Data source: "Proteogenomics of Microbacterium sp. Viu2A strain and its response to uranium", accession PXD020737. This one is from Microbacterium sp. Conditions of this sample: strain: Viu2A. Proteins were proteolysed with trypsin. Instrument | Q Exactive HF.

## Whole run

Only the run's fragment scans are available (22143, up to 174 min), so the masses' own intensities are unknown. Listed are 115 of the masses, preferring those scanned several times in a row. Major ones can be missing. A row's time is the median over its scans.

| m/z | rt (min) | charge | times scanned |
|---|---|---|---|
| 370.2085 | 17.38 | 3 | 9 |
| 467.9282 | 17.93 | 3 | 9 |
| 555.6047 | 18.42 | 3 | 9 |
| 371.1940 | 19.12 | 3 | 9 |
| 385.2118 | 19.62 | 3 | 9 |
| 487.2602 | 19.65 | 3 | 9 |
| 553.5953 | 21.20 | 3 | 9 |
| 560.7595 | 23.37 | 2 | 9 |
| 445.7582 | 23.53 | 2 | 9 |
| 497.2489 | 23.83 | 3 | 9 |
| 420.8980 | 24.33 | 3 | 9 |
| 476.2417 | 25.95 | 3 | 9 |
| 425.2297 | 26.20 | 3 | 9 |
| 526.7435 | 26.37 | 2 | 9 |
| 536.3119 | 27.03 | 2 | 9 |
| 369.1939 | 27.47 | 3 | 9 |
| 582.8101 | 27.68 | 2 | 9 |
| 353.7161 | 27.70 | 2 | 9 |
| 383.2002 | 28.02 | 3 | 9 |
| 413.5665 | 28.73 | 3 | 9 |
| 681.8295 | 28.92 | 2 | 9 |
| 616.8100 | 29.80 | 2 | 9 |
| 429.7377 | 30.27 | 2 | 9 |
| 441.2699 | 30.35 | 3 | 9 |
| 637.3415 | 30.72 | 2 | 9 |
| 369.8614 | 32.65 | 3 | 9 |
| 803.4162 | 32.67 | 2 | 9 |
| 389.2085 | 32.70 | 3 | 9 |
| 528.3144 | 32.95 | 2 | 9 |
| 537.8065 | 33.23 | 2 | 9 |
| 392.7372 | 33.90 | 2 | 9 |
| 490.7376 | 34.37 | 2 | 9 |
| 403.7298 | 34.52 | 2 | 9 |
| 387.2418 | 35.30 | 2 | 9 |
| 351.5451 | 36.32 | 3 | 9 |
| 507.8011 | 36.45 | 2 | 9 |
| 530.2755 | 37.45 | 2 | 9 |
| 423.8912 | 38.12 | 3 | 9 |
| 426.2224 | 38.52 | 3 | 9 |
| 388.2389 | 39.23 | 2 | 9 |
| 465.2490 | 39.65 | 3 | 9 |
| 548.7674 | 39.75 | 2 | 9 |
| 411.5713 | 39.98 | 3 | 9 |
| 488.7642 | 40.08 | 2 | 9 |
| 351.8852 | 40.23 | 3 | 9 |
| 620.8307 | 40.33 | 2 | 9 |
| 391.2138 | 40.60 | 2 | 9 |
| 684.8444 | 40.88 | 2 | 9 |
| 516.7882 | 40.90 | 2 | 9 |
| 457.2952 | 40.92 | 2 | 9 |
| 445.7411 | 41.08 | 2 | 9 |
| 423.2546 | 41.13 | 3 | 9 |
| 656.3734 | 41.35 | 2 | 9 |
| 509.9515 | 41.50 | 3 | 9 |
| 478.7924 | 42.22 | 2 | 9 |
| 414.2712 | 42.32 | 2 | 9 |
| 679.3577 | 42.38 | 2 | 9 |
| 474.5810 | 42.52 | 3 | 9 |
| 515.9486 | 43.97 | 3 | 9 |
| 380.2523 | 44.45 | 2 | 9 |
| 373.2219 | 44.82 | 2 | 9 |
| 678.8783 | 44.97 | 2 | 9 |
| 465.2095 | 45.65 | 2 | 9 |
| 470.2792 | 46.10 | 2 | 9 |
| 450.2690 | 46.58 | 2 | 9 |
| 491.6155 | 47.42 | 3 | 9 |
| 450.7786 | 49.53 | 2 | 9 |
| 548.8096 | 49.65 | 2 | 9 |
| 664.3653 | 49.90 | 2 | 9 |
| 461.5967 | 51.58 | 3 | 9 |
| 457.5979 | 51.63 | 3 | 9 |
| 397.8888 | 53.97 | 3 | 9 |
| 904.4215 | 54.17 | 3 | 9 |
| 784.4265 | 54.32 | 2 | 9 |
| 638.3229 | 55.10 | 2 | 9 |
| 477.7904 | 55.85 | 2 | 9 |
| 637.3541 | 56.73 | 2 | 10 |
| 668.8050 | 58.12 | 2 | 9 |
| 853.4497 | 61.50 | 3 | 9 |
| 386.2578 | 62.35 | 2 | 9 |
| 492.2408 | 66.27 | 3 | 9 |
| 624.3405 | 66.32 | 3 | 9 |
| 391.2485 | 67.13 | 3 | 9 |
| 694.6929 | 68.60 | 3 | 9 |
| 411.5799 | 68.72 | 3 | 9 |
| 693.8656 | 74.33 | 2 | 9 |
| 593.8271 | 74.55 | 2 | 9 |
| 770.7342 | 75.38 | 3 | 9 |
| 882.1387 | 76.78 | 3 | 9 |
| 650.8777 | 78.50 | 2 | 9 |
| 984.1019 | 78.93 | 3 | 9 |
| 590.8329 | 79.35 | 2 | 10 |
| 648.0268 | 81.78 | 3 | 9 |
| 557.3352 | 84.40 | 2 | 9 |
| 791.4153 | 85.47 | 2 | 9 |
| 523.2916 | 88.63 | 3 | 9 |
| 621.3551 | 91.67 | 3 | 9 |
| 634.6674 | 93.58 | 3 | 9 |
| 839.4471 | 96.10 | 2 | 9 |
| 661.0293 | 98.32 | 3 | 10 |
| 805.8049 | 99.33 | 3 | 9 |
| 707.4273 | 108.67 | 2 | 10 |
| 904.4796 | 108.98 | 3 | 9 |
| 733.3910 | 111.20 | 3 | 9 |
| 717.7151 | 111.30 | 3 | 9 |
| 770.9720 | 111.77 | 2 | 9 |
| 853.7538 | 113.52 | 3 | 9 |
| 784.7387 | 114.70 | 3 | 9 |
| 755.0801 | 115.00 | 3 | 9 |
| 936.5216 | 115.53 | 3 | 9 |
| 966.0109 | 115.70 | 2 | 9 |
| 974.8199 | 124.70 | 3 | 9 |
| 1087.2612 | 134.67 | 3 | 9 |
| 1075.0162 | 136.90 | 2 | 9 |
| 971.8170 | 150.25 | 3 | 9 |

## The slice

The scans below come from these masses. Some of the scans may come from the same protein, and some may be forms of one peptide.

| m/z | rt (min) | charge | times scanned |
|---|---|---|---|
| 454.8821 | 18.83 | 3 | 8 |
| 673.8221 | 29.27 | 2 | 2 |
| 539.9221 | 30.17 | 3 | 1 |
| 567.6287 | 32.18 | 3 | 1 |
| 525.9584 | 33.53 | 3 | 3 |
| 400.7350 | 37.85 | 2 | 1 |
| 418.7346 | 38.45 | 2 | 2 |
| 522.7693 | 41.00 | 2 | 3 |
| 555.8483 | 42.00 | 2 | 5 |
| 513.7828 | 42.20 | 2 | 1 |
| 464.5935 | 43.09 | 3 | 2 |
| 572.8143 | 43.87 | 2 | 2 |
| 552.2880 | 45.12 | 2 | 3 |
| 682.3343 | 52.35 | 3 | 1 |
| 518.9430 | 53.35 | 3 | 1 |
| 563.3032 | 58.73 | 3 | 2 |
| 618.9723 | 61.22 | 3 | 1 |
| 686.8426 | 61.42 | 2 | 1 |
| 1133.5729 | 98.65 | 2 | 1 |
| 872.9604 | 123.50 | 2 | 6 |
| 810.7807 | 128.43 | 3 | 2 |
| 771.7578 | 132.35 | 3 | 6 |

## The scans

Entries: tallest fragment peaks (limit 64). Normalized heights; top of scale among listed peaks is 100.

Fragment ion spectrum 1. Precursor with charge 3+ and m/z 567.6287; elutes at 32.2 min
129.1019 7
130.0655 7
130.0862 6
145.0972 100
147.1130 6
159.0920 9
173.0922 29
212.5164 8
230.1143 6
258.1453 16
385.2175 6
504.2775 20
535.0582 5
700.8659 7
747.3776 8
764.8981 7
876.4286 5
Peak assignments: 145.0972 (a2) | 173.0922 (b2) | 504.2775 (y4) | 258.1453 (y2-NH3) | 159.0920 (imm. W) | 747.3776 (y6) | 700.8659 (y12²⁺) | 129.1019 (y1-H2O) | 764.8981 (y13²⁺) | 147.1130 (y1) | 230.1143 (TQ internal) | 130.0862 (y1-NH3) | 385.2175 (y3-H2O) | 876.4286 (y7)
ID: TAQVRPATEGWTQQK
Reliability: 90%

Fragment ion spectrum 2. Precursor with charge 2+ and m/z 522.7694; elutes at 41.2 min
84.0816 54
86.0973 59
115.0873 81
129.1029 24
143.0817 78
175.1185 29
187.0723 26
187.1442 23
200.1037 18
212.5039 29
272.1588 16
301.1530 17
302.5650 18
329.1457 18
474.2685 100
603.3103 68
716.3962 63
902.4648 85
Peak assignments: 474.2685 (y4) | 902.4648 (y8) | 115.0873 (a2) | 143.0817 (b2) | 603.3103 (y5) | 716.3962 (y6) | 86.0973 (imm. L/I) | 175.1185 (y1) | 187.0723 (GE internal) | 200.1037 (b3) | 329.1457 (b4) | 301.1530 (a4)
ID: AAGEIEGLER
Reliability: 99%

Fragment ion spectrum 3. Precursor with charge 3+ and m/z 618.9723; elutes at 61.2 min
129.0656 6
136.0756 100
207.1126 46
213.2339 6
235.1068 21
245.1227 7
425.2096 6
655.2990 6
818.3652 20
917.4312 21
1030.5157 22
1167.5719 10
Peak assignments: 136.0756 (imm. Y) | 207.1126 (a2) | 1030.5157 (y8) | 235.1068 (b2) | 917.4312 (y7) | 818.3652 (y6) | 1167.5719 (y9) | 245.1227 (y2-NH3) | 425.2096 (y3) | 655.2990 (y5)
ID: YAEQPVHIVYTEYSR
Reliability: 99%

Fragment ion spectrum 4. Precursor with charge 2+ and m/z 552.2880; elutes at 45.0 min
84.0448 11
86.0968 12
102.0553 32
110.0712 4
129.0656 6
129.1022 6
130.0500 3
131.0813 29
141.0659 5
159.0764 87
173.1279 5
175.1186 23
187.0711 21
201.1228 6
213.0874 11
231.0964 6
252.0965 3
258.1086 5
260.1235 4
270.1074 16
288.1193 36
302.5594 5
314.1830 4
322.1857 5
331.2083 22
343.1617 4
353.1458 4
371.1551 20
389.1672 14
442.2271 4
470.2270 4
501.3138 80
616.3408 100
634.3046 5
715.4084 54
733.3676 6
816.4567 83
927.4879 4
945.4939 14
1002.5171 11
Peak assignments: 616.3408 (y6) | 159.0764 (b2) | 816.4567 (y8) | 501.3138 (y5) | 715.4084 (y7) | 288.1193 (b3) | 102.0553 (imm. E) | 131.0813 (a2) | 175.1186 (y1) | 331.2083 (y3) | 187.0711 (GE internal) | 371.1551 (b4-H2O) | 270.1074 (b3-H2O) | 945.4939 (y9) | 389.1672 (b4) | 86.0968 (imm. L/I) | 1002.5171 (y10) | 213.0874 (ET-H2O internal) | 84.0448 (imm. E-H2O) | 231.0964 (ET internal) | 201.1228 (TV internal) | 141.0659 (b2-H2O) | 173.1279 (TV-CO internal) | 470.2270 (b5-H2O) | 927.4879 (y9-H2O) | 260.1235 (a3) | 343.1617 (DGLG internal) | 314.1830 (y3-NH3)
ID: TGETVDGLGVR
Reliability: 99%

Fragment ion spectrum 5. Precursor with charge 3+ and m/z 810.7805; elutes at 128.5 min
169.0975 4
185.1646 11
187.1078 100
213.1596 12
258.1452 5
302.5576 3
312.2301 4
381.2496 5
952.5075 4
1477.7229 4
Peak assignments: 187.1078 (y2) | 213.1596 (b2) | 185.1646 (a2) | 258.1452 (y3) | 381.2496 (b4-H2O) | 952.5075 (b18²⁺) | 169.0975 (y2-H2O) | 312.2301 (b3)
ID: LVVSVNDAEAKELHDVLAAVVAPA
Reliability: 60%

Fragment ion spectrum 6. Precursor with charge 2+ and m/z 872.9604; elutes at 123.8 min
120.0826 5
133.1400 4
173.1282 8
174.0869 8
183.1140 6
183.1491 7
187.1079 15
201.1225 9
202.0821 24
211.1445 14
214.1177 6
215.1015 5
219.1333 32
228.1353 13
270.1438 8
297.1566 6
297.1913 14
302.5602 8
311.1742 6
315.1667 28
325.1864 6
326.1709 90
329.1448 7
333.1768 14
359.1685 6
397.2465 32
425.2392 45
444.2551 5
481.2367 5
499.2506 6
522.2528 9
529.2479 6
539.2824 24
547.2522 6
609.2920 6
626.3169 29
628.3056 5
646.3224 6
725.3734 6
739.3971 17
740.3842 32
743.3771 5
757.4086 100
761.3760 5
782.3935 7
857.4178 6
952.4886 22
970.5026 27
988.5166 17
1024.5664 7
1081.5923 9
Peak assignments: 757.4086 (y7) | 326.1709 (PLD internal) | 425.2392 (PLDV internal) | 740.3842 (y7-NH3) | 219.1333 (y2) | 626.3169 (PLDVNS internal) | 315.1667 (b4) | 970.5026 (b11-H2O) | 539.2824 (PLDVN internal) | 202.0821 (NS internal) | 988.5166 (b11) | 739.3971 (y7-H2O) | 187.1079 (VS internal) | 333.1768 (y3) | 211.1445 (IP internal) | 228.1353 (b3) | 1081.5923 (y11) | 201.1225 (y2-H2O) | 174.0869 (NS-CO internal) | 329.1448 (DVN internal) | 1024.5664 (y10) | 183.1491 (IP-CO internal) | 325.1864 (GPGI internal) | 297.1566 (b4-H2O) | 857.4178 (b10-H2O) | 499.2506 (b6-H2O) | 214.1177 (VN internal) | 646.3224 (b7-H2O) | 215.1015 (DV internal) | 120.0826 (imm. F)
ID: GAVSTTFGPGIPLDVNSI
Reliability: 90%

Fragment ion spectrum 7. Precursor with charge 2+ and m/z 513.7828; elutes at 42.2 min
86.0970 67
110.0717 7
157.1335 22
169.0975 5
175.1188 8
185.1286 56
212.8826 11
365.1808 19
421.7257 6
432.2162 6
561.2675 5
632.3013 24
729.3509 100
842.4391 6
Peak assignments: 729.3509 (y6) | 86.0970 (imm. L/I) | 185.1286 (b2) | 632.3013 (y5) | 157.1335 (a2) | 365.1808 (y6²⁺) | 175.1188 (y1) | 421.7257 (y7²⁺) | 432.2162 (y3) | 842.4391 (y7) | 561.2675 (y4) | 169.0975 (PA internal)
ID: LALPAEQER
Reliability: 99%

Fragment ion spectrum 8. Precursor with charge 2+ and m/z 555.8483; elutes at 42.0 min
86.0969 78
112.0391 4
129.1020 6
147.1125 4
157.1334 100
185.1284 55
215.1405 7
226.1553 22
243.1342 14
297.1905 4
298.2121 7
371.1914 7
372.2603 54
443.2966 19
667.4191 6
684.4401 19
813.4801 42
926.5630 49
Peak assignments: 157.1334 (a2) | 86.0969 (imm. L/I) | 185.1284 (b2) | 372.2603 (y3) | 926.5630 (y8) | 813.4801 (y7) | 226.1553 (PK internal) | 443.2966 (y4) | 684.4401 (y6) | 243.1342 (IE internal) | 215.1405 (IE-CO internal) | 371.1914 (IEQ internal) | 298.2121 (b3) | 129.1020 (y1-H2O) | 667.4191 (y6-NH3) | 147.1125 (y1) | 297.1905 (APK internal)
ID: AIIEQLAPKK
Reliability: 99%

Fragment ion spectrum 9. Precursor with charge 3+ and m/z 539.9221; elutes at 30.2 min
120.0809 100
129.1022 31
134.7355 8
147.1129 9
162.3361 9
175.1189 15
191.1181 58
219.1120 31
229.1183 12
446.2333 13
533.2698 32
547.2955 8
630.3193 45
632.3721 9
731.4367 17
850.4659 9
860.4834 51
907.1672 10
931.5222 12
Peak assignments: 120.0809 (imm. F) | 630.3193 (y6) | 533.2698 (y5) | 175.1189 (y1) | 446.2333 (y4)
ID: FLHSETGDTPSAAER
Reliability: 90%

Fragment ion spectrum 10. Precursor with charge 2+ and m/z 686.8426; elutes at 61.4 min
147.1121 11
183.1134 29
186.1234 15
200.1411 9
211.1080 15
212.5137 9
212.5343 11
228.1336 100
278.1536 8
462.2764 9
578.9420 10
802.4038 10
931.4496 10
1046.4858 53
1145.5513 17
Peak assignments: 228.1336 (b2) | 1046.4858 (y9) | 1145.5513 (y10) | 211.1080 (b2-NH3) | 147.1121 (y1) | 802.4038 (y7) | 931.4496 (y8) | 200.1411 (a2) | 462.2764 (y4) | 278.1536 (y2)
ID: LNVDENPELAMK
Reliability: 99%

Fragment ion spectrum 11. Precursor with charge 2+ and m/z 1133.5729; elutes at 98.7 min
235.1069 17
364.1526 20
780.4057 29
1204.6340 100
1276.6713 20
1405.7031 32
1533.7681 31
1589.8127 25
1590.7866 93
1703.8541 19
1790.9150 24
Peak assignments: 1204.6340 (y11) | 780.4057 (y7) | 1589.8127 (y16) | 364.1526 (b3) | 235.1069 (b2)
ID: AYELSLGGAEAPVIDGYTGVQR
Reliability: 60%

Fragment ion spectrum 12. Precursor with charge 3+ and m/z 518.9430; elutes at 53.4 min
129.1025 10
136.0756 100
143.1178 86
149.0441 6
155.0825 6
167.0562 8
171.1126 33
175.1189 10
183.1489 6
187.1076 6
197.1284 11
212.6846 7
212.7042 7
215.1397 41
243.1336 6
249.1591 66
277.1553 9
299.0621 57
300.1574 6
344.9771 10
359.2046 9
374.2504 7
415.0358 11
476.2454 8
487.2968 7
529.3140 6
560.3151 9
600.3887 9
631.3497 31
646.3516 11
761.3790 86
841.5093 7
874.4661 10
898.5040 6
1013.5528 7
Peak assignments: 143.1178 (a2) | 171.1126 (b2) | 631.3497 (y6) | 175.1189 (y1) | 560.3151 (y5) | 374.2504 (y3) | 898.5040 (y9) | 300.1574 (b3)
ID: GIELEDGPIAADKAR
Reliability: 99%

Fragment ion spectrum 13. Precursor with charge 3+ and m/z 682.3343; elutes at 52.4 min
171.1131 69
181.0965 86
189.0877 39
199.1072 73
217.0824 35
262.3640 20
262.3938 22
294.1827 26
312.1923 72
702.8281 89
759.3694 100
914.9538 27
Peak assignments: 759.3694 (y15²⁺) | 702.8281 (y14²⁺) | 181.0965 (PT-H2O internal) | 199.1072 (PT internal) | 312.1923 (PTI internal) | 171.1131 (IG internal) | 189.0877 (a2) | 217.0824 (b2) | 914.9538 (y18²⁺) | 294.1827 (PTI-H2O internal)
ID: SEPTIIGASSAAVDDDGRQR
Reliability: 60%

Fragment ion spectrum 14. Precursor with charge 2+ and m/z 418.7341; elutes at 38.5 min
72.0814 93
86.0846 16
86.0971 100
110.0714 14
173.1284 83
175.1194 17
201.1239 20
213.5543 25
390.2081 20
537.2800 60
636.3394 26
Peak assignments: 72.0814 (imm. V) | 173.1284 (a2) | 537.2800 (y5) | 390.2081 (y4) | 201.1239 (b2) | 175.1194 (y1)
ID: VTVFGSAR
Reliability: 99%

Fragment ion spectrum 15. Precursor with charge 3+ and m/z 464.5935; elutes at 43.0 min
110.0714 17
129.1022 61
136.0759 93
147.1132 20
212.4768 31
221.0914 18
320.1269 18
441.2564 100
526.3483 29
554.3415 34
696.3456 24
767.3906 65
Peak assignments: 441.2564 (b4) | 136.0759 (imm. Y) | 767.3906 (y7) | 129.1022 (y1-H2O) | 554.3415 (b5) | 526.3483 (a5) | 696.3456 (y6) | 147.1132 (y1)
ID: VRGQIAASDYLAK
Reliability: 90%

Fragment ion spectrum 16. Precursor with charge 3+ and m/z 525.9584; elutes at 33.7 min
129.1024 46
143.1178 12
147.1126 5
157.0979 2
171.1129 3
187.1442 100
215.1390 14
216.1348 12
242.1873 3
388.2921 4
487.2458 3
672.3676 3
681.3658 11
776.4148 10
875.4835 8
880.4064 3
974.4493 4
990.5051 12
Peak assignments: 187.1442 (a2) | 129.1024 (y1-H2O) | 215.1390 (b2) | 143.1178 (LG-CO internal) | 216.1348 (SK internal) | 990.5051 (y9) | 681.3658 (y13²⁺) | 776.4148 (y7) | 875.4835 (y8) | 147.1126 (y1) | 388.2921 (y3) | 171.1129 (LG internal) | 242.1873 (LK internal) | 487.2458 (y9-NH3²⁺) | 157.0979 (GV internal)
ID: TLGVSKDVSDADLKK
Reliability: 90%

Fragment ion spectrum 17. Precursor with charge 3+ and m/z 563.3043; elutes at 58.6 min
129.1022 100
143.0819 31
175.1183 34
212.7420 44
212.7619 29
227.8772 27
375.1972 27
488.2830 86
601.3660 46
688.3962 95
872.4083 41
Peak assignments: 688.3962 (y6) | 488.2830 (y4) | 601.3660 (y5) | 872.4083 (b8) | 175.1183 (y1) | 143.0819 (b2) | 375.1972 (y3)
ID: AASLRDEEKSLLAER
Reliability: 99%

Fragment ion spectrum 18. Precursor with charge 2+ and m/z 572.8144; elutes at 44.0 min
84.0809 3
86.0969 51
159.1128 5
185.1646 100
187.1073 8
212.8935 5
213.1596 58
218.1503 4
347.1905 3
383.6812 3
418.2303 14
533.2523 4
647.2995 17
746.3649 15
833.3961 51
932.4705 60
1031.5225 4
Peak assignments: 185.1646 (a2) | 932.4705 (y9) | 213.1596 (b2) | 86.0969 (imm. L/I) | 833.3961 (y8) | 647.2995 (y6) | 746.3649 (y7) | 418.2303 (y4) | 187.1073 (VS internal) | 159.1128 (VS-CO internal) | 533.2523 (y5) | 218.1503 (y2) | 1031.5225 (y10) | 347.1905 (y3) | 84.0809 (imm. K-NH3)
ID: LVVSVNDAEAK
Reliability: 99%

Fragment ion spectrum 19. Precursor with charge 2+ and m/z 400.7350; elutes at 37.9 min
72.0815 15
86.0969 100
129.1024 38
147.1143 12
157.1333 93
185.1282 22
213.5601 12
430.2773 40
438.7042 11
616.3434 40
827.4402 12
Peak assignments: 86.0969 (imm. L/I) | 157.1333 (a2) | 430.2773 (y4) | 616.3434 (y6) | 185.1282 (b2)
ID: AIADLAAR
Reliability: 55%

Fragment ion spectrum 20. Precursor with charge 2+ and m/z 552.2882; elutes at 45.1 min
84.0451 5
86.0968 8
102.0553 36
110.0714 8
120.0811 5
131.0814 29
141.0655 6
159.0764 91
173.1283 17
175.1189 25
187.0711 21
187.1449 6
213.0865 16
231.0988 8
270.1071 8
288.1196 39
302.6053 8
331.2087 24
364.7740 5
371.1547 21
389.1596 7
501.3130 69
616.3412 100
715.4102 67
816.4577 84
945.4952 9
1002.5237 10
Same precursor as scan 4 and at about the same time. Recurring here: that scan's y1, y3, y5, y6, y7, y8, y9 and y10.
Peak assignments: 616.3412 (y6) | 159.0764 (b2) | 816.4577 (y8) | 501.3130 (y5) | 715.4102 (y7) | 288.1196 (b3) | 102.0553 (imm. E) | 131.0814 (a2) | 175.1189 (y1) | 331.2087 (y3) | 371.1547 (b4-H2O) | 187.0711 (GE internal) | 213.0865 (ET-H2O internal) | 1002.5237 (y10) | 945.4952 (y9) | 86.0968 (imm. L/I) | 231.0988 (ET internal) | 270.1071 (b3-H2O) | 141.0655 (b2-H2O) | 84.0451 (imm. E-H2O)
ID: TGETVDGLGVR
Reliability: 99%

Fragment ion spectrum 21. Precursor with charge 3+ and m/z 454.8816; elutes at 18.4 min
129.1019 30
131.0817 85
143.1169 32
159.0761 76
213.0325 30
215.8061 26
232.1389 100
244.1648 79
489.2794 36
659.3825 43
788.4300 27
Peak assignments: 232.1389 (y2) | 131.0817 (a2) | 159.0761 (b2) | 659.3825 (y6) | 489.2794 (y4) | 788.4300 (y7)
ID: TGDGPM(ox)EAVKEGR
Reliability: 90%

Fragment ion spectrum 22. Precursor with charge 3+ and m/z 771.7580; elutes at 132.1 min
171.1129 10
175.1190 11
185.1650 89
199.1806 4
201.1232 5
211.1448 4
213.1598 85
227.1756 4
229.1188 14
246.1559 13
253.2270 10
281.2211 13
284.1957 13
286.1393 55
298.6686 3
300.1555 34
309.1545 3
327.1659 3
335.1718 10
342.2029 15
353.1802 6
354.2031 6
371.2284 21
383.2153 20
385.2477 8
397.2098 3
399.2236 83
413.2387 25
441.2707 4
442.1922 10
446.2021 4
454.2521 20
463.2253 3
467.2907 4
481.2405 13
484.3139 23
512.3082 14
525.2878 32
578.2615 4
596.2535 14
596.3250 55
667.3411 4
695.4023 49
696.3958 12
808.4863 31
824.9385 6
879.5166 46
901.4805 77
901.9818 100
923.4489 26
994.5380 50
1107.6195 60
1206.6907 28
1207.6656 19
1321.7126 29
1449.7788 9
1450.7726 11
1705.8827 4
Peak assignments: no ion series assigned
ID: unidentified

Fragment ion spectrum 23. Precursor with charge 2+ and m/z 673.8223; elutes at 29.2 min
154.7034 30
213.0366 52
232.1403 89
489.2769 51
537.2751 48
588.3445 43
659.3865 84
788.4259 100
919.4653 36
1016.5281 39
Compared with scan 21, this peptide measures about 15.99 Da lighter. The peaks in common include that scan's y2, y4, y6 and y7.
Peak assignments: 788.4259 (y7) | 232.1403 (y2) | 659.3865 (y6) | 489.2769 (y4) | 537.2751 (y10²⁺) | 588.3445 (y5) | 1016.5281 (y9) | 919.4653 (y8)
ID: TGDGPMEAVKEGR
Reliability: 99%

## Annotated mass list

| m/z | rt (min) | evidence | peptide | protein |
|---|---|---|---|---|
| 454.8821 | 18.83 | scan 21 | TGDGPM(ox)EAVKEGR | DUF3117 domain-containing protein (A0ACD4B2Q2) |
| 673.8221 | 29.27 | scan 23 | TGDGPMEAVKEGR | DUF3117 domain-containing protein (A0ACD4B2Q2) |
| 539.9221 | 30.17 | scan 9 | FLHSETGDTPSAAER | AAA family ATPase (A0AAD3X4P7) |
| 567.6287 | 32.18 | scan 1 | TAQVRPATEGWTQQK | rlmN |
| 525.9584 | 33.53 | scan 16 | TLGVSKDVSDADLKK | DnaJ domain-containing protein (A0ACD4B5J1) |
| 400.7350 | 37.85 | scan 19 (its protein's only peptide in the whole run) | AIADLAAR (uncertain) | uvrB, if the peptide is right (rests on one peptide) |
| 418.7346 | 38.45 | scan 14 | VTVFGSAR | TIGR00730 family Rossman fold protein (A0AAJ5V9K5) |
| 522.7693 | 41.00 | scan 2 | AAGEIEGLER | miaB |
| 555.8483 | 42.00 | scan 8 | AIIEQLAPKK | Response regulator (A0ACD4BCA7) |
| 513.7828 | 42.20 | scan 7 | LALPAEQER | Trimethylamine monooxygenase (A0AAJ5VBF2) |
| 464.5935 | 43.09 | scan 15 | VRGQIAASDYLAK | purB |
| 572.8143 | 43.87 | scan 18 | LVVSVNDAEAK | DUF3117 domain-containing protein (A0ACD4B2Q2) |
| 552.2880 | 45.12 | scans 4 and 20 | TGETVDGLGVR | Dihydrolipoamide acetyltransferase component of pyruvate dehydrogenase complex (A0AAD3ZYM6) |
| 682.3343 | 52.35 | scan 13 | SEPTIIGASSAAVDDDGRQR (uncertain) | miaB, if the peptide is right |
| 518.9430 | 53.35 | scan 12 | GIELEDGPIAADKAR | Pseudouridine synthase (A0AAD3X8E8) |
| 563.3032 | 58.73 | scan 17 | AASLRDEEKSLLAER | ATP-dependent Clp protease ATP-binding protein (A0A4Y4BBA9) |
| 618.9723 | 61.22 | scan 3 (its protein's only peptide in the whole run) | YAEQPVHIVYTEYSR | Glycosyltransferase family 2 protein (A0ACD4B2H2) (rests on one peptide) |
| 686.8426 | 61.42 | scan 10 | LNVDENPELAMK | trxA |
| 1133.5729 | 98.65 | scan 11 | AYELSLGGAEAPVIDGYTGVQR (uncertain) | Peptidase M13 (A0AAD3X4Q1), if the peptide is right |
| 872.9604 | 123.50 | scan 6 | GAVSTTFGPGIPLDVNSI | rplA |
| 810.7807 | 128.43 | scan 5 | LVVSVNDAEAKELHDVLAAVVAPA (uncertain) | DUF3117 domain-containing protein (A0ACD4B2Q2), if the peptide is right |
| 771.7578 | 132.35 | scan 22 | no label | - |

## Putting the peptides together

- Scans 18, 21 and 23: 2 peptides of DUF3117 domain-containing protein (NMQ05_11755, A0ACD4B2Q2, Microbacterium maritypicum). These scans cover residues 8-20 and 34-44 of its 57 residues. Scan 5 may belong here too.